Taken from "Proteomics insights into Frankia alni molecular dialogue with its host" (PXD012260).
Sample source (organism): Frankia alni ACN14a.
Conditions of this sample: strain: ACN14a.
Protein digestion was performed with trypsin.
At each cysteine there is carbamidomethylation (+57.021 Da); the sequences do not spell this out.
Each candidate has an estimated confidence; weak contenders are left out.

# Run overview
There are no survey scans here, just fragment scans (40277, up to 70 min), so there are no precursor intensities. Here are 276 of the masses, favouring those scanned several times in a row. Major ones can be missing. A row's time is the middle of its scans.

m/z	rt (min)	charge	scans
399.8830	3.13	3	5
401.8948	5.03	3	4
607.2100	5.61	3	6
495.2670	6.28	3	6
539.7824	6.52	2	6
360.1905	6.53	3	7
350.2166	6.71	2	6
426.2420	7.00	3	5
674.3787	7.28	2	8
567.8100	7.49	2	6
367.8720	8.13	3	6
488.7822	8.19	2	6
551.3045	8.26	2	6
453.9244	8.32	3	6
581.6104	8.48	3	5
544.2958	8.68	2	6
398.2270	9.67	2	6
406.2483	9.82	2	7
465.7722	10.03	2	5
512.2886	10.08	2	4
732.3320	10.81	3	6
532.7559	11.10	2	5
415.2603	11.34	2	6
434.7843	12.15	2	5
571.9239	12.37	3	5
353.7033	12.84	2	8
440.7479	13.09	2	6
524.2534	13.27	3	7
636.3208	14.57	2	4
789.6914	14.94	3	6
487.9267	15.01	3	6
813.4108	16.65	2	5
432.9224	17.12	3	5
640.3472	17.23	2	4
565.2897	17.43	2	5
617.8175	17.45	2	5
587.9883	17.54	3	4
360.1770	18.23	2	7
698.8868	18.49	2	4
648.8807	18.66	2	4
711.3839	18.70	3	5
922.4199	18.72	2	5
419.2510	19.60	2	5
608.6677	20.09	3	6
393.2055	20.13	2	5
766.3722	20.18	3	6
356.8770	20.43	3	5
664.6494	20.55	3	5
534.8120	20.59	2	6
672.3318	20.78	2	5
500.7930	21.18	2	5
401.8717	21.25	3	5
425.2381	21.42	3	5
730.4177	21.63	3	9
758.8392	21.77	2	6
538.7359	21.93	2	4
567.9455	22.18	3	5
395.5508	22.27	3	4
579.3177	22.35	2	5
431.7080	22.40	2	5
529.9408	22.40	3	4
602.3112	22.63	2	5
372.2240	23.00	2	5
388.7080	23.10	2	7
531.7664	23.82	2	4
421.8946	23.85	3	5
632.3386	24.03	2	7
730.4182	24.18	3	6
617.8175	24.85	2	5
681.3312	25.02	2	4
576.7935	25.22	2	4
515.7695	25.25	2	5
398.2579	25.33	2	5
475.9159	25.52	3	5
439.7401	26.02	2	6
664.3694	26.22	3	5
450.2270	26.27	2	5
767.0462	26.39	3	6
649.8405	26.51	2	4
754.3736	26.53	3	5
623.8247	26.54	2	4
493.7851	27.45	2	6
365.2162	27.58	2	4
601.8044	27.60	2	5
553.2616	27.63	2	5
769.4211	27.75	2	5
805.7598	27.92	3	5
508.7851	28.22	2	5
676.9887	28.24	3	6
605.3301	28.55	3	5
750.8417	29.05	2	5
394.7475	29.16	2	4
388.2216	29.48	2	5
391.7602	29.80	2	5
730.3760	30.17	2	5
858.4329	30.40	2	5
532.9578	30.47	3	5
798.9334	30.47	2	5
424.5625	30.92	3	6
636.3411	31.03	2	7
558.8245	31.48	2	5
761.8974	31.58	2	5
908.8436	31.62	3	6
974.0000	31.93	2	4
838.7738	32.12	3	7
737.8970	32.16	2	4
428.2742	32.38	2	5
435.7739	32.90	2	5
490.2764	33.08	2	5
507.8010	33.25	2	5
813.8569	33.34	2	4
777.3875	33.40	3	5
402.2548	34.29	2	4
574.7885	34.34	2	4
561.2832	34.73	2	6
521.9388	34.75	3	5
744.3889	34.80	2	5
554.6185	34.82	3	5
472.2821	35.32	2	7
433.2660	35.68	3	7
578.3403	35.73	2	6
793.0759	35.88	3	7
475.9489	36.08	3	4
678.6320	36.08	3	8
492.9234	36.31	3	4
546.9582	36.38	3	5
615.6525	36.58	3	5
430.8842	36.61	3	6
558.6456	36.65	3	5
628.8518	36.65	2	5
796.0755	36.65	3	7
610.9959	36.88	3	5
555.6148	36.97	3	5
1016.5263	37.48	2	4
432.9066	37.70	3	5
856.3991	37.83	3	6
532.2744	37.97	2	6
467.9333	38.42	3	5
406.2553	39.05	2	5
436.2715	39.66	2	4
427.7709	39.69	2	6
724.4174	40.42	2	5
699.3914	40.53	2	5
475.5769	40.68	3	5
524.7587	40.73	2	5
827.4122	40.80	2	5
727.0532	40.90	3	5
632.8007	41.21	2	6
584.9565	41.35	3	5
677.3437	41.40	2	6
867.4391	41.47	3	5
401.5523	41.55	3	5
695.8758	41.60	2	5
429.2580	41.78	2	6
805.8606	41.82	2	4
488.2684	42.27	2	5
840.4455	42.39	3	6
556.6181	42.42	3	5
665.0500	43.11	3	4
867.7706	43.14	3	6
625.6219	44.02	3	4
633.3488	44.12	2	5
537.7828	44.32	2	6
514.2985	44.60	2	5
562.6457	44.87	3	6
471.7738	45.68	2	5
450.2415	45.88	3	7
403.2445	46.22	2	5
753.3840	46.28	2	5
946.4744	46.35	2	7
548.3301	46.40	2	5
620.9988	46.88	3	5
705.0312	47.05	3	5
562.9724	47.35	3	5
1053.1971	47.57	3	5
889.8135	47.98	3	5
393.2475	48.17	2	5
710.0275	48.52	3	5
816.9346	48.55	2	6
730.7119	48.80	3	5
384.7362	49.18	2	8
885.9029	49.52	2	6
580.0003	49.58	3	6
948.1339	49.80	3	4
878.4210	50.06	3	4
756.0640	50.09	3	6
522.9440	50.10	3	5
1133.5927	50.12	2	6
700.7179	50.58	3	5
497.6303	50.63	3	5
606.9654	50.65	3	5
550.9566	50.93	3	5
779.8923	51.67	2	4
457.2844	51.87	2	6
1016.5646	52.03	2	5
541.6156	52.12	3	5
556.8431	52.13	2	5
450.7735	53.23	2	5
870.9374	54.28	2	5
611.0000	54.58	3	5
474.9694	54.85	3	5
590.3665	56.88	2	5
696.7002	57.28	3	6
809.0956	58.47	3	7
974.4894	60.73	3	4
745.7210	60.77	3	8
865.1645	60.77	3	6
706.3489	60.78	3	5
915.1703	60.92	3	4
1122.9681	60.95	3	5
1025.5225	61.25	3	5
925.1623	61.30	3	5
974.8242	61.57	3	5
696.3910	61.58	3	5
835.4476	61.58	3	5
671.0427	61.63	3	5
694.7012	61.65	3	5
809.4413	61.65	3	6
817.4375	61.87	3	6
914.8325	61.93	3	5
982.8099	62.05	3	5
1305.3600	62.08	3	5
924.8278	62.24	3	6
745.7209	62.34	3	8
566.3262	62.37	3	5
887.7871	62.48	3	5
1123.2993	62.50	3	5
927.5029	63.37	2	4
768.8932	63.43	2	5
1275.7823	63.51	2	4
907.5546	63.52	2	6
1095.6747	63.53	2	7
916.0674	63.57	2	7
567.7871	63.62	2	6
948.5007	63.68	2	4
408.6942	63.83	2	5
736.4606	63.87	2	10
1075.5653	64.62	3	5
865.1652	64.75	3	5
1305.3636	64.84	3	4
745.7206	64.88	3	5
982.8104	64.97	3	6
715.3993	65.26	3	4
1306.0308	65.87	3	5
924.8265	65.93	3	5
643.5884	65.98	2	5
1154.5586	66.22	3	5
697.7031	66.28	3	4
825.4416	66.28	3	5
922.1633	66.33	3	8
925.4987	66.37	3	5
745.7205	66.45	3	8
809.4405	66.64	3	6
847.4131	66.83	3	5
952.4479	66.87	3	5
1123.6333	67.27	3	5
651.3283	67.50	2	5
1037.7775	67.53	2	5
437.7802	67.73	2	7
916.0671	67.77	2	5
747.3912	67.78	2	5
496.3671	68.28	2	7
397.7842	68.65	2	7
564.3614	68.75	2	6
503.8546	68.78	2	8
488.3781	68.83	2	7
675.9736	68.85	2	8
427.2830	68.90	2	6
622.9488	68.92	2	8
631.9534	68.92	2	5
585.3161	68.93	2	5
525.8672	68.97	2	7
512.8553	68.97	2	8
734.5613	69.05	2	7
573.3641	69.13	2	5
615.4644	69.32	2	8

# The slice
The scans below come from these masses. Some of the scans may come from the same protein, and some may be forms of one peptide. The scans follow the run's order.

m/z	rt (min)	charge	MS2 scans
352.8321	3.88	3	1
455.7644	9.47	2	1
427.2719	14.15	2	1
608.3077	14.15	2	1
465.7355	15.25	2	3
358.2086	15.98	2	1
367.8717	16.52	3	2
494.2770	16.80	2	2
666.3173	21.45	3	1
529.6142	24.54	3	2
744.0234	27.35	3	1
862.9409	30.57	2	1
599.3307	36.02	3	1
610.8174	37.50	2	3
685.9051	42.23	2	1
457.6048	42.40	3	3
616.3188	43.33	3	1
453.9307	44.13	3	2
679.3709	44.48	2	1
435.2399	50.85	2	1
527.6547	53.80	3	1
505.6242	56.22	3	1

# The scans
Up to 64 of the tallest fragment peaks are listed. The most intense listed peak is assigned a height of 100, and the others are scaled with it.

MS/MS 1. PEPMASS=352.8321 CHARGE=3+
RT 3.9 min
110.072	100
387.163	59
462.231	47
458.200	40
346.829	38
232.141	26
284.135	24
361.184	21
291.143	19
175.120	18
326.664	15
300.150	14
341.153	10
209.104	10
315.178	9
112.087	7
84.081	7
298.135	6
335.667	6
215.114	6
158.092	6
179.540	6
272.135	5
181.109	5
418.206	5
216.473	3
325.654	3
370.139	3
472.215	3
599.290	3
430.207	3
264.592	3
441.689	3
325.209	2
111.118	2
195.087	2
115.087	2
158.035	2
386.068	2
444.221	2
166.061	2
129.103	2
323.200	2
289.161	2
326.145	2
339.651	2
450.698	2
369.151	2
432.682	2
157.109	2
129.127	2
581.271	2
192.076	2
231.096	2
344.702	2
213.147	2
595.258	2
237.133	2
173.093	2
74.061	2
Identified fragments:
175.120,y(1) +R
232.141,y(2) +G
361.184,y(3) +E
462.231,y(4) +T
599.290,y(5) +H
300.150,y(5)++
335.667,y(6)++ +A
450.698,y(8)++ +DD
272.135,b(2) +RD
387.163,b(3) +D
458.200,b(4) +A
595.258,b(5) +H
298.135,b(5)++
441.689,b(8)++ +TEG
157.109,y(1)-H2O
158.092,y(1)-NH3
215.114,y(2)-NH3
444.221,y(4)-H2O
291.143,y(5)-H2O++
326.664,y(6)-H2O++
369.151,b(3)-H2O
370.139,b(3)-NH3
339.651,b(6)-H2O++
432.682,b(8)-H2O++
430.207,a(4)
346.829,prec-H2O+++
181.109,internal-AH-CO
209.104,internal-AH
231.096,internal-TE
74.061,T immonium
110.072,H immonium
112.087,R-NH3 immonium
Shortlist:
1) RDDAHTEGR (very high)
Protein: ATP synthase subunit b (atpF, Q0RDB0)

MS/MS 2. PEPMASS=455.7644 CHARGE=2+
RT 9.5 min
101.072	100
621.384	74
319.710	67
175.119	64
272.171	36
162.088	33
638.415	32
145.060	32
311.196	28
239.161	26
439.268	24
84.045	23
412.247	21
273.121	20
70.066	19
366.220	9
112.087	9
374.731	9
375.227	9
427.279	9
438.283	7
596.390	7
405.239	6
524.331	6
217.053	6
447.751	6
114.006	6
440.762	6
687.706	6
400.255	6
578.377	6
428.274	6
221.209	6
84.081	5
Identified fragments:
175.119,y(1) +R
272.171,y(2) +P
428.274,y(3) +R
638.415,y(5) +PL
319.710,y(5)++
412.247,y(7)++ +GQ
145.060,b(2) +SG
273.121,b(3) +Q
524.331,y(4)-NH3
621.384,y(5)-NH3
311.196,y(5)-NH3++
375.227,y(6)-NH3++
70.066,P immonium
84.045,Q-NH3 immonium
101.072,Q immonium
112.087,R-NH3 immonium
Shortlist:
1) SGQPLRPR (very high)
Protein: Cyclopropane-fatty-acyl-phospholipid synthase (cfa, Q0RHH6)

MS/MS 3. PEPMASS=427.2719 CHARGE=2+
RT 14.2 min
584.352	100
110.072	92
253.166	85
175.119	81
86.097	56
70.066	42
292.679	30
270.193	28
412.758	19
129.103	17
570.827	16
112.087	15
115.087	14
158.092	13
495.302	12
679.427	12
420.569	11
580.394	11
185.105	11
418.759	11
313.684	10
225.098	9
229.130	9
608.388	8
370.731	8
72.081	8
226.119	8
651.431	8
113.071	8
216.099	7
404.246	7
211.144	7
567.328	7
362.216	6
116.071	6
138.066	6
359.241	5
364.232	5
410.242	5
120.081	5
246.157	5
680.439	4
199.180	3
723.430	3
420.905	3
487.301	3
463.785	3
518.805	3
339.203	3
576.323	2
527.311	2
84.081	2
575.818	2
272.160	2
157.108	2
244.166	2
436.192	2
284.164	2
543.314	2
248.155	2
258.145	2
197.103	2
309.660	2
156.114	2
Identified fragments:
175.119,y(1) +R
246.157,y(2) +A
359.241,y(3) +I
487.301,y(4) +Q
584.352,y(5) +P
292.679,y(5)++
370.731,y(6)++ +R
270.193,b(2) +IR
495.302,b(4) +PQ
248.155,b(4)++
608.388,b(5) +I
679.427,b(6) +A
157.108,y(1)-H2O
158.092,y(1)-NH3
229.130,y(2)-NH3
567.328,y(5)-NH3
284.164,y(5)-NH3++
723.430,y(6)-NH3
362.216,y(6)-NH3++
253.166,b(2)-NH3
580.394,a(5)
651.431,a(6)
418.759,prec-NH3++
226.119,internal-PQ
339.203,internal-PQI
410.242,internal-PQIA
70.066,P immonium
86.097,L/I immonium
112.087,R-NH3 immonium
Shortlist:
1) IRPQIAR (moderate)
2) LRPQLAR (very low)
These differ only by I and L, which have the same mass.
Protein: ATP synthase subunit b (atpF, Q0RDB0)

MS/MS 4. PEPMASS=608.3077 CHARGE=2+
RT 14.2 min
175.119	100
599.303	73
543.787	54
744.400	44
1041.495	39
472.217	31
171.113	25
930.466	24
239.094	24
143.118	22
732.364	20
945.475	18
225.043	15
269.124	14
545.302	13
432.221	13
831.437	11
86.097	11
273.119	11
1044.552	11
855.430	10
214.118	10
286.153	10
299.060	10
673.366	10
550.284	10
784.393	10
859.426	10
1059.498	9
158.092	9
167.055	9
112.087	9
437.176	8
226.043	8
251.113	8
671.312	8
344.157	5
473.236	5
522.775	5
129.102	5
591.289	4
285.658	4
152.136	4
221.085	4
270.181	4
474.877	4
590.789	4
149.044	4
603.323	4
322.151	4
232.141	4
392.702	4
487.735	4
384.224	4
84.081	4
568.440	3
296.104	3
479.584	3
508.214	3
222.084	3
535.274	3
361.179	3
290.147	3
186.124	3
Identified fragments:
175.119,y(1) +R
290.147,y(2) +D
361.179,y(3) +A
432.221,y(4) +A
545.302,y(5) +L
673.366,y(6) +Q
744.400,y(7) +A
859.426,y(8) +D
930.466,y(9) +A
543.787,y(10)++ +R
286.153,b(2) +ER
472.217,b(4) +AD
671.312,b(6) +AQ
784.393,b(7) +L
392.702,b(7)++
855.430,b(8) +A
1041.495,b(10) +AD
158.092,y(1)-NH3
273.119,y(2)-NH3
344.157,y(3)-NH3
535.274,y(10)-NH3++
269.124,b(2)-NH3
599.303,prec-H2O++
384.224,internal-AQLA
86.097,L/I immonium
112.087,R-NH3 immonium
Shortlist:
1) ERADAQLAADR (very high)
Protein: ATP synthase subunit b (atpF, Q0RDB0)

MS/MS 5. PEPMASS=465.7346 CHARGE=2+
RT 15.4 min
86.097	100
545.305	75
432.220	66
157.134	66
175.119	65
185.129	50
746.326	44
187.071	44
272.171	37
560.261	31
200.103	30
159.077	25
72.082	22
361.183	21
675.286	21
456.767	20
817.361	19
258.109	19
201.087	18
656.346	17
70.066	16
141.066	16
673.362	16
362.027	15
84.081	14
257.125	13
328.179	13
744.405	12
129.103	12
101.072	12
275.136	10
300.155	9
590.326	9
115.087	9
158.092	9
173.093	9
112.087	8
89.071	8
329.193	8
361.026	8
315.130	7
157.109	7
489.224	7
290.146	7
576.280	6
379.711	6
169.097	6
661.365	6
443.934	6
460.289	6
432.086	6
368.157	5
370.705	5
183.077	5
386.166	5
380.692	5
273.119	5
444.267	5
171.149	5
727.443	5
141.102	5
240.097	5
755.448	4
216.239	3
Against scan 4, the neutral mass is about 285.15 Da lighter. Shared peaks include scan 4's y(1), y(2), y(3), y(4), y(5), y(6) and y(7). Shifted by that mass: scan 4's b(4) to 187.071 (b(2) here), b(6) to 386.166 (b(4) here).
Identified fragments:
175.119,y(1) +R
290.146,y(2) +D
361.183,y(3) +A
432.220,y(4) +A
545.305,y(5) +L
673.362,y(6) +Q
744.405,y(7) +A
187.071,b(2) +AD
258.109,b(3) +A
386.166,b(4) +Q
157.109,y(1)-H2O
158.092,y(1)-NH3
273.119,y(2)-NH3
328.179,y(6)-H2O++
240.097,b(3)-H2O
368.157,b(4)-H2O
159.077,a(2)
157.134,internal-LA-CO
185.129,internal-LA
200.103,internal-AQ
315.130,internal-DAQ
86.097,L/I immonium
101.072,Q immonium
112.087,R-NH3 immonium
Shortlist:
1) ADAQLAADR (very high)
Protein: ATP synthase subunit b (atpF, Q0RDB0)

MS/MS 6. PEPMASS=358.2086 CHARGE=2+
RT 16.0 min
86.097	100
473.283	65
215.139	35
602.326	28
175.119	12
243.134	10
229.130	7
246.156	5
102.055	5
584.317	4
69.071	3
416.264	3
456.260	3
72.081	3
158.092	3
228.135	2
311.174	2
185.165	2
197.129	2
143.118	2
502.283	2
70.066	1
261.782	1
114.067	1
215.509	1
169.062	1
Identified fragments:
175.119,y(1) +R
246.156,y(2) +A
416.264,y(4) +GI
473.283,y(5) +G
602.326,y(6) +E
243.134,b(2) +IE
158.092,y(1)-NH3
229.130,y(2)-NH3
456.260,y(5)-NH3
584.317,y(6)-H2O
215.139,a(2)
228.135,internal-GGI
86.097,L/I immonium
102.055,E immonium
Shortlist:
1) IEGGIAR (very high)
Protein: ATP synthase subunit b (atpF, Q0RDB0)

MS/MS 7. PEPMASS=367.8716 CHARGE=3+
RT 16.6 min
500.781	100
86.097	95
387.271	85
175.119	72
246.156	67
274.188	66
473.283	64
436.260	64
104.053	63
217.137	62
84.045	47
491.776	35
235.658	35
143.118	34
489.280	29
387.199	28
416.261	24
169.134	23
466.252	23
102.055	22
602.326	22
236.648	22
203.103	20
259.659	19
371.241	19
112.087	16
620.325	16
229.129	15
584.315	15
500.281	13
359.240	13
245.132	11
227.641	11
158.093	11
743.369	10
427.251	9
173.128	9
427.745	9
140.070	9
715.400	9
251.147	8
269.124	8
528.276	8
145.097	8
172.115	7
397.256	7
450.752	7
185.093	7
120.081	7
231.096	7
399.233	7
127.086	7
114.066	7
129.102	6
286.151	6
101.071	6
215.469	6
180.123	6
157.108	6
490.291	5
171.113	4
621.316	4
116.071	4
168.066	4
Compared with scan 6, this peptide measures about 386.19 Da heavier. Shared peaks include scan 6's y(1), y(2), y(4), y(5) and y(6).
Identified fragments:
175.119,y(1) +R
246.156,y(2) +A
359.240,y(3) +I
180.123,y(3)++
416.261,y(4) +G
473.283,y(5) +G
602.326,y(6) +E
436.260,y(8)++ +RI
500.781,y(9)++ +E
231.096,b(2) +TE
387.199,b(3) +R
500.281,b(4) +I
743.369,b(7) +EGG
157.108,y(1)-H2O
158.093,y(1)-NH3
229.129,y(2)-NH3
399.233,y(4)-NH3
584.315,y(6)-H2O
427.251,y(8)-H2O++
427.745,y(8)-NH3++
491.776,y(9)-H2O++
203.103,a(2)
143.118,internal-GI-CO
171.113,internal-GI
286.151,internal-ER
528.276,internal-ERIE
84.045,E-H2O immonium
86.097,L/I immonium
102.055,E immonium
112.087,R-NH3 immonium
Shortlist:
1) TERIEGGIAR (very high)
Protein: ATP synthase subunit b (atpF, Q0RDB0)

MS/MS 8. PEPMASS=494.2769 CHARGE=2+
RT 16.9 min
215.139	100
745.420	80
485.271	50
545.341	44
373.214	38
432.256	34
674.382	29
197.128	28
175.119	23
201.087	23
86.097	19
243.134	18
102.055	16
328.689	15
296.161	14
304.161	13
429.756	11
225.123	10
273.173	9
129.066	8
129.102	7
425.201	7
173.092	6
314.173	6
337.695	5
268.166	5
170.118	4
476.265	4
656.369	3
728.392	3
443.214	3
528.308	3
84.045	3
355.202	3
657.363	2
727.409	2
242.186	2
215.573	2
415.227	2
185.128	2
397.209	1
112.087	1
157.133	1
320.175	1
Identified fragments:
175.119,y(1) +R
304.161,y(2) +E
432.256,y(3) +K
545.341,y(4) +I
273.173,y(4)++
674.382,y(5) +E
337.695,y(5)++
745.420,y(6) +A
373.214,y(6)++
429.756,y(7)++ +I
243.134,b(2) +EI
314.173,b(3) +A
443.214,b(4) +E
415.227,y(3)-NH3
656.369,y(5)-H2O
328.689,y(5)-H2O++
727.409,y(6)-H2O
728.392,y(6)-NH3
225.123,b(2)-H2O
296.161,b(3)-H2O
425.201,b(4)-H2O
102.055,a(1)
215.139,a(2)
485.271,prec-H2O++
157.133,internal-IA-CO
173.092,internal-AE-CO
185.128,internal-IA
201.087,internal-AE
242.186,internal-IK
84.045,E-H2O immonium
86.097,L/I immonium
112.087,R-NH3 immonium
Shortlist:
1) EIAEIKER (very high)
Protein: ATP synthase subunit b (atpF, Q0RDB0)

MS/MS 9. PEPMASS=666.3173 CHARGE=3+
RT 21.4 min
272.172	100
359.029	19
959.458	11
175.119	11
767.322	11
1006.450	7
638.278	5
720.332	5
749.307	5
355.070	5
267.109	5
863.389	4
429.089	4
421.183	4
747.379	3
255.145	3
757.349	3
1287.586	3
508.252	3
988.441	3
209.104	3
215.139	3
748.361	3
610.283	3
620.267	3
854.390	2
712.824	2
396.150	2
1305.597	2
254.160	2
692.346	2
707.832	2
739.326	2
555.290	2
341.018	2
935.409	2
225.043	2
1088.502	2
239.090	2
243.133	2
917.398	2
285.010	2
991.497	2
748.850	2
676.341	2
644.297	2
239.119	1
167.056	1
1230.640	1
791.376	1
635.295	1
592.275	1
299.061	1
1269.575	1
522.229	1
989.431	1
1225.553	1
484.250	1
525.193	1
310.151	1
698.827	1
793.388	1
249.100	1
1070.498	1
Identified fragments:
175.119,y(1) +R
272.172,y(2) +P
484.250,y(4) +PD
555.290,y(5) +A
692.346,y(6) +H
793.388,y(7) +T
991.497,y(9) +PT
243.133,b(2) +EL
638.278,b(5) +EEH
767.322,b(6) +E
935.409,b(8) +PA
1006.450,b(9) +A
1305.597,b(12) +PTT
757.349,b(14)++ +HA
863.389,b(16)++ +PD
254.160,y(2)-H2O
255.145,y(2)-NH3
620.267,b(5)-H2O
749.307,b(6)-H2O
917.398,b(8)-H2O
988.441,b(9)-H2O
1287.586,b(12)-H2O
644.297,b(12)-H2O++
712.824,b(13)-H2O++
854.390,b(16)-H2O++
215.139,a(2)
610.283,a(5)
739.326,a(6)
209.104,internal-HA
249.100,internal-EH-H2O
267.109,internal-EH
310.151,internal-THA
396.150,internal-EEH
421.183,internal-HAPD
508.252,internal-PTTHA
525.193,internal-EEHE
Shortlist:
1) ELEEHEPAAPTTHAPDPR (very high)
Protein: Cyclopropane-fatty-acyl-phospholipid synthase (cfa, Q0RHH6)

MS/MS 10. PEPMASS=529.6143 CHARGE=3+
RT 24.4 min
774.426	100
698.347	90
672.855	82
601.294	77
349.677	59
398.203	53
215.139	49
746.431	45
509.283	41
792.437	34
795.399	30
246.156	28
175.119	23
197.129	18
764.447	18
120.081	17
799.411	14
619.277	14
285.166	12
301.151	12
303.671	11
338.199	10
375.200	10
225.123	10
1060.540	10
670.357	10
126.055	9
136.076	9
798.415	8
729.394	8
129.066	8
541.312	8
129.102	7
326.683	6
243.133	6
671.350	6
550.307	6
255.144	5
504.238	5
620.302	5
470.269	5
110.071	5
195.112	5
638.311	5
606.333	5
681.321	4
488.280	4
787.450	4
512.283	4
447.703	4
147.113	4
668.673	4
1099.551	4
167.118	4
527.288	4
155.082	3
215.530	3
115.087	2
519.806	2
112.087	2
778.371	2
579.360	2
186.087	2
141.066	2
Identified fragments:
175.119,y(1) +R
246.156,y(2) +A
375.200,y(3) +E
504.238,y(4) +E
601.294,y(5) +P
301.151,y(5)++
698.347,y(6) +P
349.677,y(6)++
795.399,y(7) +P
398.203,y(7)++
1060.540,y(10) +PPA
672.855,y(13)++ +GAR
729.394,y(14)++ +L
243.133,b(2) +EL
527.288,b(5) +GAR
792.437,b(8) +PPA
681.321,y(6)-NH3
778.371,y(7)-NH3
225.123,b(2)-H2O
509.283,b(5)-H2O
255.144,b(5)-H2O++
606.333,b(6)-H2O
303.671,b(6)-H2O++
774.426,b(8)-H2O
215.139,a(2)
764.447,a(8)
129.066,internal-GA
167.118,internal-PP-CO
195.112,internal-PP
285.166,internal-GAR
112.087,R-NH3 immonium
Shortlist:
1) ELGARPPAPPPEEAR (very high)
Protein: Cyclopropane-fatty-acyl-phospholipid synthase (cfa, Q0RHH6)

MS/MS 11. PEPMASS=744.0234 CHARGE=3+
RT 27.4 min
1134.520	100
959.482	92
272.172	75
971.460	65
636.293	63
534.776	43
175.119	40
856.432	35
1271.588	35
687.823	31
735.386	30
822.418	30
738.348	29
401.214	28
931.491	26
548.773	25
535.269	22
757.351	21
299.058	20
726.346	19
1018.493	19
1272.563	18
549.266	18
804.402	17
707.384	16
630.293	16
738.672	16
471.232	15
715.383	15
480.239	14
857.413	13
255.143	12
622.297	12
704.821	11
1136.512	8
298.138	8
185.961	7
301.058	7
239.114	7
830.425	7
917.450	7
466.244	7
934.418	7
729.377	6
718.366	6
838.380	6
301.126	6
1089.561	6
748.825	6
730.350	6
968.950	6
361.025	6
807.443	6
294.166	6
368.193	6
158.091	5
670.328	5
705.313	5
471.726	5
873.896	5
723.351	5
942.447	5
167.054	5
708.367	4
Identified fragments:
175.119,y(1) +R
670.328,y(5)
757.351,y(6) +S
856.432,y(7) +V
971.460,y(8) +D
1134.520,y(9) +Y
1271.588,y(10) +H
636.293,y(10)++
704.821,y(11)++ +H
968.950,y(17)++
294.166,b(2) +HR
480.239,b(4) +DA
622.297,b(6) +AA
735.386,b(7) +I
368.193,b(7)++
822.418,b(8) +S
959.482,b(9) +H
548.773,b(10)++ +H
630.293,b(11)++ +Y
687.823,b(12)++ +D
158.091,y(1)-NH3
718.366,b(7)-NH3
804.402,b(8)-H2O
942.447,b(9)-NH3
471.232,b(9)-H2O++
471.726,b(9)-NH3++
738.348,prec-NH3+++
301.126,internal-HY
Shortlist:
1) HRDAAAISHHYDVSNAFYR (very high)
Protein: Cyclopropane-fatty-acyl-phospholipid synthase (cfa, Q0RHH6)

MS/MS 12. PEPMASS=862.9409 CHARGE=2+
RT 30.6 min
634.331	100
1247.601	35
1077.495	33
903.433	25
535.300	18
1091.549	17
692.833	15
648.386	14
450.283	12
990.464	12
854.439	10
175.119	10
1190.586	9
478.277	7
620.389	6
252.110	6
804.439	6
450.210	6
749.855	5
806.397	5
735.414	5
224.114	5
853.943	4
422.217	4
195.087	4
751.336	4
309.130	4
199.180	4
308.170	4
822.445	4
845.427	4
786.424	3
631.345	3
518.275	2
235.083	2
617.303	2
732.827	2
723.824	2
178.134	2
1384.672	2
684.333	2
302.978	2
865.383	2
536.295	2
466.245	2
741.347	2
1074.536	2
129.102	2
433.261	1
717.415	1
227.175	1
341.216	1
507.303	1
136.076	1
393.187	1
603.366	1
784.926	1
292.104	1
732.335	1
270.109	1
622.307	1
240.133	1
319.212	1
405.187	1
Identified fragments:
175.119,y(1) +R
466.245,y(4) +GAY
634.331,y(6) +PA
903.433,y(9) +PGD
990.464,y(10) +S
1077.495,y(11) +S
1190.586,y(12) +I
1247.601,y(13) +G
1384.672,y(14) +H
692.833,y(14)++
749.855,y(15)++ +N
806.397,y(16)++ +L
227.175,b(2) +LL
341.216,b(3) +N
478.277,b(4) +H
535.300,b(5) +G
648.386,b(6) +I
735.414,b(7) +S
822.445,b(8) +S
1091.549,b(11) +PGD
617.303,y(6)-NH3
732.335,y(7)-NH3
741.347,y(15)-NH3++
518.275,b(5)-NH3
804.439,b(8)-H2O
199.180,a(2)
450.283,a(4)
507.303,a(5)
620.389,a(6)
853.943,prec-H2O++
195.087,internal-HG
224.114,internal-NH-CO
252.110,internal-NH
270.109,internal-PGD
308.170,internal-HGI
309.130,internal-NHG
422.217,internal-LNHG
136.076,Y immonium
Shortlist:
1) LLNHGISSPGDPAGAYR (very high)
Protein: Cyclopropane-fatty-acyl-phospholipid synthase (cfa, Q0RHH6)

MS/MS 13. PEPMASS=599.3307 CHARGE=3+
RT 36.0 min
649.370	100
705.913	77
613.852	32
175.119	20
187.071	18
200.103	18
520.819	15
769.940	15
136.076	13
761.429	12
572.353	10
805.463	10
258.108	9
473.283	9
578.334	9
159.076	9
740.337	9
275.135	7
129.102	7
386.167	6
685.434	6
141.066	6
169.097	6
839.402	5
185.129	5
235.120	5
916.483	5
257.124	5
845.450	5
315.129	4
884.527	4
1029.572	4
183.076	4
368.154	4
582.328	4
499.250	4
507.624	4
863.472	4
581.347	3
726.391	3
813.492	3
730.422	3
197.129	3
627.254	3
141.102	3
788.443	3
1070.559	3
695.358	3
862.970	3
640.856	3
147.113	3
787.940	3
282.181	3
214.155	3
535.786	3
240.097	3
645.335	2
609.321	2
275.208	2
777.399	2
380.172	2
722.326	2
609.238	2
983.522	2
Relative to scan 5, the neutral mass is about 865.52 Da heavier. Recurring here: that scan's b(2), b(3), b(4) and y(1).
Identified fragments:
175.119,y(1) +R
473.283,y(4) +AQV
572.353,y(5) +V
685.434,y(6) +I
813.492,y(7) +Q
884.527,y(8) +A
520.819,y(9)++ +R
578.334,y(10)++ +D
613.852,y(11)++ +A
649.370,y(12)++ +A
705.913,y(13)++ +L
769.940,y(14)++ +Q
805.463,y(15)++ +A
862.970,y(16)++ +D
187.071,b(2) +AD
258.108,b(3) +A
386.167,b(4) +Q
499.250,b(5) +L
640.856,y(12)-NH3++
761.429,y(14)-NH3++
240.097,b(3)-H2O
368.154,b(4)-H2O
159.076,a(2)
185.129,internal-LA
200.103,internal-AQ
315.129,internal-DAQ
863.472,y(16)++ isotope
Shortlist:
1) ADAQLAADRAQIVAQVR (very high)
Protein: ATP synthase subunit b (atpF, Q0RDB0)

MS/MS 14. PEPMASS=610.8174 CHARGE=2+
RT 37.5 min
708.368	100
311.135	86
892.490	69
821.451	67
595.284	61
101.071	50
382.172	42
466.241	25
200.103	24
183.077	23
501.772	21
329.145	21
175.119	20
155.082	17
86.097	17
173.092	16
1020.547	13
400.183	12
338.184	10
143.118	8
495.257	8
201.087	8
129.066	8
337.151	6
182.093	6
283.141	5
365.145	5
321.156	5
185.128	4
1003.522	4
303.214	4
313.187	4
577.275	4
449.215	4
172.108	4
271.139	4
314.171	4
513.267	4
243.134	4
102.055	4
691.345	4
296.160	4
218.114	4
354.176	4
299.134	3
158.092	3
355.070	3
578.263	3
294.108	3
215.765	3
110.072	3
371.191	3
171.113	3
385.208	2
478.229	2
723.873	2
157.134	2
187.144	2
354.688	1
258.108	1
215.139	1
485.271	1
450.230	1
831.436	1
Identified fragments:
175.119,y(1) +R
338.184,y(2) +Y
466.241,y(3) +Q
595.284,y(4) +E
708.368,y(5) +L
354.688,y(5)++
821.451,y(6) +L
892.490,y(7) +A
1020.547,y(8) +Q
201.087,b(2) +EA
329.145,b(3) +Q
400.183,b(4) +A
513.267,b(5) +L
158.092,y(1)-NH3
321.156,y(2)-NH3
449.215,y(3)-NH3
577.275,y(4)-H2O
578.263,y(4)-NH3
691.345,y(5)-NH3
1003.522,y(8)-NH3
501.772,y(8)-H2O++
183.077,b(2)-H2O
311.135,b(3)-H2O
382.172,b(4)-H2O
495.257,b(5)-H2O
102.055,a(1)
173.092,a(2)
485.271,a(5)
157.134,internal-AL-CO
172.108,internal-AQ-CO
185.128,internal-AL
200.103,internal-AQ
215.139,internal-LE-CO
243.134,internal-LE
258.108,internal-EQ
271.139,internal-AQA
313.187,internal-QAL
371.191,internal-LEQ
86.097,L/I immonium
101.071,Q immonium
Shortlist:
1) EAQALLEQYR (very high)
Protein: ATP synthase subunit b (atpF, Q0RDB0)

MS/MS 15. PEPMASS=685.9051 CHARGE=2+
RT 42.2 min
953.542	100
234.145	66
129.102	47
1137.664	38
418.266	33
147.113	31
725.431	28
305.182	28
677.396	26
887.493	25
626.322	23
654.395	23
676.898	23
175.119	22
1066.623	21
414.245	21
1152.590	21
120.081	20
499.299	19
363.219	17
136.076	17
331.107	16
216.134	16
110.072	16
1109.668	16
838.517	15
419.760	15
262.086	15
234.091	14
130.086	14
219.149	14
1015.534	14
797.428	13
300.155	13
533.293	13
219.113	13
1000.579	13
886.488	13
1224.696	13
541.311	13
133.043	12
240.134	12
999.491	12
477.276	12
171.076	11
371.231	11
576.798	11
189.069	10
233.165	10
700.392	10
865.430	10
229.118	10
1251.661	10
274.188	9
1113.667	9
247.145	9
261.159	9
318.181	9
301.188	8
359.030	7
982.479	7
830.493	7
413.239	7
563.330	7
Identified fragments:
147.113,y(1) +K
234.145,y(2) +S
305.182,y(3) +A
418.266,y(4) +L
533.293,y(5) +D
830.493,y(8) +IAI
541.311,b(5)
654.395,b(6) +I
725.431,b(7) +A
363.219,b(7)++
838.517,b(8) +I
419.760,b(8)++
953.542,b(9) +D
477.276,b(9)++
1066.623,b(10) +L
1137.664,b(11) +A
1224.696,b(12) +S
129.102,y(1)-H2O
130.086,y(1)-NH3
216.134,y(2)-H2O
700.392,y(7)-NH3
1109.668,a(11)
676.898,prec-H2O++
677.396,prec-NH3++
229.118,internal-EV
300.155,internal-AID
413.239,internal-IAID
Shortlist:
1) REVGVIAIDLASK (very high)
Protein: ATP synthase subunit b (atpF, Q0RDB0)

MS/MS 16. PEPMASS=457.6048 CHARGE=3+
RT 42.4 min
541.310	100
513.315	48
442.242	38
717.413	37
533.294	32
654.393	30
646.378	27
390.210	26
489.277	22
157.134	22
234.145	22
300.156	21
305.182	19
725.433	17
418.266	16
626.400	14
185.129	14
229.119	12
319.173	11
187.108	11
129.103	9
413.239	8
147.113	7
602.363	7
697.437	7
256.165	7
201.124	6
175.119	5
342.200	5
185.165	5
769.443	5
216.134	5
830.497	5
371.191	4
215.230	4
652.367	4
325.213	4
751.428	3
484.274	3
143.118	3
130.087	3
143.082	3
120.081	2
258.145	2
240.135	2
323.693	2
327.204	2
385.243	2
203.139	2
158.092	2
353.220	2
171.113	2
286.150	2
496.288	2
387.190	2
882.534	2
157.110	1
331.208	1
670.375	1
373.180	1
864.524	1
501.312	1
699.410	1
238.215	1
The same neutral mass as scan 15, in a different charge state and at about the same time. Shared peaks include that scan's b(6), b(7), y(1), y(2), y(3), y(4), y(5) and y(8).
Identified fragments:
147.113,y(1) +K
234.145,y(2) +S
305.182,y(3) +A
418.266,y(4) +L
533.294,y(5) +D
646.378,y(6) +I
323.693,y(6)++
717.413,y(7) +A
830.497,y(8) +I
286.150,b(2) +RE
442.242,b(4) +VG
541.310,b(5) +V
654.393,b(6) +I
725.433,b(7) +A
129.103,y(1)-H2O
130.087,y(1)-NH3
216.134,y(2)-H2O
201.124,y(4)-NH3++
258.145,y(5)-H2O++
699.410,y(7)-H2O
513.315,a(5)
626.400,a(6)
697.437,a(7)
157.134,internal-IA-CO
185.129,internal-IA
229.119,internal-EV
256.165,internal-VGV
300.156,internal-AID
342.200,internal-IDL
387.190,internal-DLAS
413.239,internal-IAID
Shortlist:
1) REVGVIAIDLASK (very high)
Protein: ATP synthase subunit b (atpF, Q0RDB0)

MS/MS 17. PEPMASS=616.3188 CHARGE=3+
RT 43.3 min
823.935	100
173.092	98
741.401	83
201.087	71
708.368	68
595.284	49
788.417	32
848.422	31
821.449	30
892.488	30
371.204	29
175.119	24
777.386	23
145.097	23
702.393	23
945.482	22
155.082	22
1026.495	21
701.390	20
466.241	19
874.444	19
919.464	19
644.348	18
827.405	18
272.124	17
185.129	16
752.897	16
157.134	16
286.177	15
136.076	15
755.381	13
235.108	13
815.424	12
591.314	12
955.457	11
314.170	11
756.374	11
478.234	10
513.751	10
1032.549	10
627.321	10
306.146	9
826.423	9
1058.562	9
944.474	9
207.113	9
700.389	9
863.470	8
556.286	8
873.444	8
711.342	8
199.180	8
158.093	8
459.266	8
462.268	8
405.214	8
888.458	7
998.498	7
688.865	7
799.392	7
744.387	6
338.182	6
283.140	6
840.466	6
Relative to scan 14, the neutral mass is about 626.31 Da heavier. Shared peaks include scan 14's y(1), y(2), y(3), y(4), y(5), y(6) and y(7). Shifted by that mass: that scan's b(2) to 827.405 (b(8) here), b(3) to 955.457 (b(9) here), b(4) to 1026.495 (b(10) here).
Identified fragments:
175.119,y(1) +R
338.182,y(2) +Y
466.241,y(3) +Q
595.284,y(4) +E
708.368,y(5) +L
821.449,y(6) +L
892.488,y(7) +A
688.865,y(11)++
752.897,y(12)++ +Q
788.417,y(13)++ +A
823.935,y(14)++ +A
888.458,y(15)++ +E
201.087,b(2) +AE
272.124,b(3) +A
627.321,b(6) +AQR
827.405,b(8) +EA
955.457,b(9) +Q
478.234,b(9)++
1026.495,b(10) +A
513.751,b(10)++
755.381,b(14)++
158.093,y(1)-NH3
744.387,y(12)-NH3++
815.424,y(14)-NH3++
173.092,a(2)
998.498,a(10)
157.134,internal-AL-CO
185.129,internal-AL
136.076,Y immonium
Shortlist:
1) AEAAQREAQALLEQYR (very high)
Protein: ATP synthase subunit b (atpF, Q0RDB0)

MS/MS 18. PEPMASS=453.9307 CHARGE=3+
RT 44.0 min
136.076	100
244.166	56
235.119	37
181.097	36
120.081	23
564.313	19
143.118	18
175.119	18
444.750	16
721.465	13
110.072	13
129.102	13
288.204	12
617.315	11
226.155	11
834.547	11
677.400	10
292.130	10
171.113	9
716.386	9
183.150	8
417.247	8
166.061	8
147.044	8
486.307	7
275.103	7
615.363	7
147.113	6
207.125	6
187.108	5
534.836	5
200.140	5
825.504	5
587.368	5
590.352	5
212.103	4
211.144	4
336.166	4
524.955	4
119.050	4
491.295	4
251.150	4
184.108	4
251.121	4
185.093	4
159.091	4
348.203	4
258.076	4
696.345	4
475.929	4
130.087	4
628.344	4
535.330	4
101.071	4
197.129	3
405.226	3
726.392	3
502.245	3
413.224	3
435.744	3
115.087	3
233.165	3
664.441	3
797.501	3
Identified fragments:
147.113,y(1) +K
244.166,y(2) +P
664.441,y(6)
721.465,y(7) +G
834.547,y(8) +L
486.307,y(9)++ +H
534.836,y(10)++ +P
292.130,b(2) +YQ
696.345,b(6)
129.102,y(1)-H2O
130.087,y(1)-NH3
226.155,y(2)-H2O
590.352,y(11)-NH3++
275.103,b(2)-NH3
348.203,internal-PHL
405.226,internal-PHLG
615.363,internal-PHLGPI
101.071,Q immonium
110.072,H immonium
136.076,Y immonium
Shortlist:
1) YQPHLGPIPLPK (very high)
Protein: Cyclopropane-fatty-acyl-phospholipid synthase (cfa, Q0RHH6)

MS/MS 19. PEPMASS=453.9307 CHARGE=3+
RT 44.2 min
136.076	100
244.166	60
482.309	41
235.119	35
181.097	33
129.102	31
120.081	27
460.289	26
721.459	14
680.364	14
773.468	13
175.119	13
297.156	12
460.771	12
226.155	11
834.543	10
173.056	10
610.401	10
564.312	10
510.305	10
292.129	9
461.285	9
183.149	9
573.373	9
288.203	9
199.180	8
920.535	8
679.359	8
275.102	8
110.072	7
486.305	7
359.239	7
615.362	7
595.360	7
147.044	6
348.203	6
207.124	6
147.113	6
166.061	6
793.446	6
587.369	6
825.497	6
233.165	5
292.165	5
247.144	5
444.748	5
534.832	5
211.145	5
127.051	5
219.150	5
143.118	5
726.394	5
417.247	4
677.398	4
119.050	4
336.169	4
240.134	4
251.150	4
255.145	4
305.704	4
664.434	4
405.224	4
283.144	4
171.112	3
The same precursor as scan 18 and at about the same time. Shared peaks include that scan's b(2), y(1), y(2), y(6), y(7), y(8), y(9)++ and y(10)++.
Identified fragments:
147.113,y(1) +K
244.166,y(2) +P
664.434,y(6)
721.459,y(7) +G
834.543,y(8) +L
486.305,y(9)++ +H
534.832,y(10)++ +P
292.129,b(2) +YQ
129.102,y(1)-H2O
226.155,y(2)-H2O
275.102,b(2)-NH3
348.203,internal-PHL
405.224,internal-PHLG
615.362,internal-PHLGPI
110.072,H immonium
136.076,Y immonium
Shortlist:
1) YQPHLGPIPLPK (very high)
Protein: Cyclopropane-fatty-acyl-phospholipid synthase (cfa, Q0RHH6)

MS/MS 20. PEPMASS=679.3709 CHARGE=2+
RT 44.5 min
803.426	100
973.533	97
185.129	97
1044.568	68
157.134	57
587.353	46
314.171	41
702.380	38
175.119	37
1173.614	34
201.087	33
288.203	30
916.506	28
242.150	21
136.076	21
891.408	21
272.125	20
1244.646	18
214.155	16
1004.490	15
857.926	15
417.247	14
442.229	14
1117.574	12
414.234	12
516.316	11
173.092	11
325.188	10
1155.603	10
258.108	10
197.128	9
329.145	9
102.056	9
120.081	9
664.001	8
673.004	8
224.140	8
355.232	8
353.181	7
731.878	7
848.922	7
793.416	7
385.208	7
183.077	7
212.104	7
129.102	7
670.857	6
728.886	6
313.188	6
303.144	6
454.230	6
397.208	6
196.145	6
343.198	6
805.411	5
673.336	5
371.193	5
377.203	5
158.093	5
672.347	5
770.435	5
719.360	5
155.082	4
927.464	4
Identified fragments:
175.119,y(1) +R
288.203,y(2) +I
417.247,y(3) +E
516.316,y(4) +V
587.353,y(5) +A
702.380,y(6) +D
803.426,y(7) +T
916.506,y(8) +L
973.533,y(9) +G
1044.568,y(10) +A
1173.614,y(11) +E
1244.646,y(12) +A
185.129,b(2) +IA
314.171,b(3) +E
385.208,b(4) +A
442.229,b(5) +G
158.093,y(1)-NH3
1155.603,y(11)-H2O
157.134,a(2)
414.234,a(5)
670.857,prec-NH3++
173.092,internal-AE-CO
183.077,internal-AE-H2O
201.087,internal-AE
258.108,internal-EAG
272.125,internal-AEA
329.145,internal-AEAG
343.198,internal-AGLT
371.193,internal-EAGL
102.056,E immonium
Shortlist:
1) IAEAGLTDAVEIR (very high)
Protein: Cyclopropane-fatty-acyl-phospholipid synthase (cfa, Q0RHH6)
Further peaks fit a co-eluting peptide: QLILGDNLDTEK, 2+, precursor 679.86. Ions: b(2) 242.150, b(3) 355.232, y(3) 377.203, y(6) 719.360, y(8) 891.408, y(9) 1004.490, y(10) 1117.574

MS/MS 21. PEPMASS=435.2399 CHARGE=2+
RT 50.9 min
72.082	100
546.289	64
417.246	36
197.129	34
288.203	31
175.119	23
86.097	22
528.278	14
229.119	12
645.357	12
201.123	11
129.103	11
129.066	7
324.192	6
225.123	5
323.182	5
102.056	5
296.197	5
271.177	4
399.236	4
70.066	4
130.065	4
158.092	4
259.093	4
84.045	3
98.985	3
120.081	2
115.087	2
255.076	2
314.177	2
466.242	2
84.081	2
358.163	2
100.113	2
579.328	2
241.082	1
Identified fragments:
175.119,y(1) +R
288.203,y(2) +L
417.246,y(3) +E
546.289,y(4) +E
645.357,y(5) +V
323.182,y(5)++
225.123,b(2) +[Gln->pyro-Glu]-QI
324.192,b(3) +V
158.092,y(1)-NH3
271.177,y(2)-NH3
399.236,y(3)-H2O
528.278,y(4)-H2O
314.177,y(5)-H2O++
84.045,a(1)
197.129,a(2)
296.197,a(3)
201.123,internal-VE-CO
229.119,internal-VE
241.082,internal-EE-H2O
259.093,internal-EE
358.163,internal-VEE
72.082,V immonium
86.097,L/I immonium
102.056,E immonium
Shortlist:
1) [Gln->pyro-Glu]-QIVEELR (very high)
Protein: ATP synthase subunit b (atpF, Q0RDB0)

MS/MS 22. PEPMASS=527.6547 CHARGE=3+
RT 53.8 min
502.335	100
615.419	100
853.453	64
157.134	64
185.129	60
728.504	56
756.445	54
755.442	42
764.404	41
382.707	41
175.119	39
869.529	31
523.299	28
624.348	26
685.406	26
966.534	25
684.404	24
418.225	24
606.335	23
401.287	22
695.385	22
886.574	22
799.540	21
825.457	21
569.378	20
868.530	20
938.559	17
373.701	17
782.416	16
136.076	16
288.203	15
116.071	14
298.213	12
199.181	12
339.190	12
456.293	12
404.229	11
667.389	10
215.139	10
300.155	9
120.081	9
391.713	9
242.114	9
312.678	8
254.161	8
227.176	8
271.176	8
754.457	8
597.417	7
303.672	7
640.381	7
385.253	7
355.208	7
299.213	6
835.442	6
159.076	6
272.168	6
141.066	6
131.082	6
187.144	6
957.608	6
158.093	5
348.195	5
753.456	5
Identified fragments:
175.119,y(1) +R
288.203,y(2) +L
401.287,y(3) +L
502.335,y(4) +T
615.419,y(5) +L
728.504,y(6) +L
799.540,y(7) +A
886.574,y(8) +S
957.608,y(9) +A
254.161,b(2) +RP
355.208,b(3) +T
523.299,b(5) +PA
624.348,b(6) +T
312.678,b(6)++
695.385,b(7) +A
348.195,b(7)++
782.416,b(8) +S
391.713,b(8)++
853.453,b(9) +A
966.534,b(10) +L
158.093,y(1)-NH3
271.176,y(2)-NH3
606.335,b(6)-H2O
303.672,b(6)-H2O++
339.190,b(7)-H2O++
764.404,b(8)-H2O
382.707,b(8)-H2O++
835.442,b(9)-H2O
418.225,b(9)-H2O++
667.389,a(7)
825.457,a(9)
131.082,internal-AS-CO
141.066,internal-AS-H2O
157.134,internal-AL-CO
159.076,internal-AS
185.129,internal-AL
187.144,internal-LT-CO
199.181,internal-LL-CO
215.139,internal-LT
227.176,internal-LL
298.213,internal-ALL
Shortlist:
1) RPTPATASALLTLLR (very high)
Protein: Cyclopropane-fatty-acyl-phospholipid synthase (cfa, Q0RHH6)

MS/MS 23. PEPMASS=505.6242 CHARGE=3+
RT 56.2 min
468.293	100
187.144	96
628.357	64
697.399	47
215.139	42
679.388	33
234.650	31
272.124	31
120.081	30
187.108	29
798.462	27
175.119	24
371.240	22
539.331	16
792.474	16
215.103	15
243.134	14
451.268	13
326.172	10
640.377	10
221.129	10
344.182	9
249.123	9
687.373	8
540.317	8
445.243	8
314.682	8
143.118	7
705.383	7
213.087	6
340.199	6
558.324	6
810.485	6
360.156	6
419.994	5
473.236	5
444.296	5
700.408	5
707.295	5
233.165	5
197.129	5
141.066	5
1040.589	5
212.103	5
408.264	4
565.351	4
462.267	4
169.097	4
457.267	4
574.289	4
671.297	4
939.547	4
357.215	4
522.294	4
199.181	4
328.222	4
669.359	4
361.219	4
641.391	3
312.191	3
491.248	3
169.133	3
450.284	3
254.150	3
Identified fragments:
175.119,y(1) +R
371.240,y(3) +PV
468.293,y(4) +P
234.650,y(4)++
539.331,y(5) +A
640.377,y(6) +T
697.399,y(7) +G
810.485,y(8) +I
215.139,b(2) +TL
328.222,b(3) +L
457.267,b(4) +E
705.383,b(6) +TF
450.284,y(4)-H2O
451.268,y(4)-NH3
679.388,y(7)-H2O
340.199,y(7)-H2O++
792.474,y(8)-H2O
939.547,y(9)-H2O
1040.589,y(10)-H2O
197.129,b(2)-H2O
687.373,b(6)-H2O
187.144,a(2)
169.097,internal-AP
221.129,internal-TF-CO
243.134,internal-LE
249.123,internal-TF
326.172,internal-LET-H2O
344.182,internal-LET
491.248,internal-LETF
120.081,F immonium
Shortlist:
1) TLLETFIGTAPPVR (very high)
Protein: Cyclopropane-fatty-acyl-phospholipid synthase (cfa, Q0RHH6)

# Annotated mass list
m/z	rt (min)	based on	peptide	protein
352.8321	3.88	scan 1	RDDAHTEGR	atpF
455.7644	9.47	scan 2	SGQPLRPR	cfa
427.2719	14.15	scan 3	IRPQIAR (I or L uncertain)	atpF
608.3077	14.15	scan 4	ERADAQLAADR	atpF
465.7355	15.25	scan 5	ADAQLAADR	atpF
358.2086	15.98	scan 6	IEGGIAR	atpF
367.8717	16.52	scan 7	TERIEGGIAR	atpF
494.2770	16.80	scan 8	EIAEIKER	atpF
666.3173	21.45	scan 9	ELEEHEPAAPTTHAPDPR	cfa
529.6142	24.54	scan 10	ELGARPPAPPPEEAR	cfa
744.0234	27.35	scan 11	HRDAAAISHHYDVSNAFYR	cfa
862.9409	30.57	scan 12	LLNHGISSPGDPAGAYR	cfa
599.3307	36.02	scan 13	ADAQLAADRAQIVAQVR	atpF
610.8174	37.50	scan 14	EAQALLEQYR	atpF
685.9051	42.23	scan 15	REVGVIAIDLASK	atpF
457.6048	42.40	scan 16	REVGVIAIDLASK	atpF
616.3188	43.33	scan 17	AEAAQREAQALLEQYR	atpF
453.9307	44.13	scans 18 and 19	YQPHLGPIPLPK	cfa
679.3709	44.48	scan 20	IAEAGLTDAVEIR	cfa
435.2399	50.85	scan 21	[Gln->pyro-Glu]-QIVEELR	atpF
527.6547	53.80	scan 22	RPTPATASALLTLLR	cfa
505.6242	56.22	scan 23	TLLETFIGTAPPVR	cfa

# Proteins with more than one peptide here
- Scans 1, 3, 4, 5, 6, 7, 8, 13, 14, 15, 16, 17 and 21: 12 peptides of ATP synthase subunit b (atpF, Q0RDB0). These scans cover residues 47-53, 59-84, 98-113 and 119-156 of its 198 residues.
- Scans 2, 9, 10, 11, 12, 18, 19, 20, 22 and 23: 9 peptides of Cyclopropane-fatty-acyl-phospholipid synthase (cfa, Q0RHH6). These scans cover residues 6-23, 34-47, 115-144, 153-171, 254-266, 312-340 and 443-450 of its 464 residues.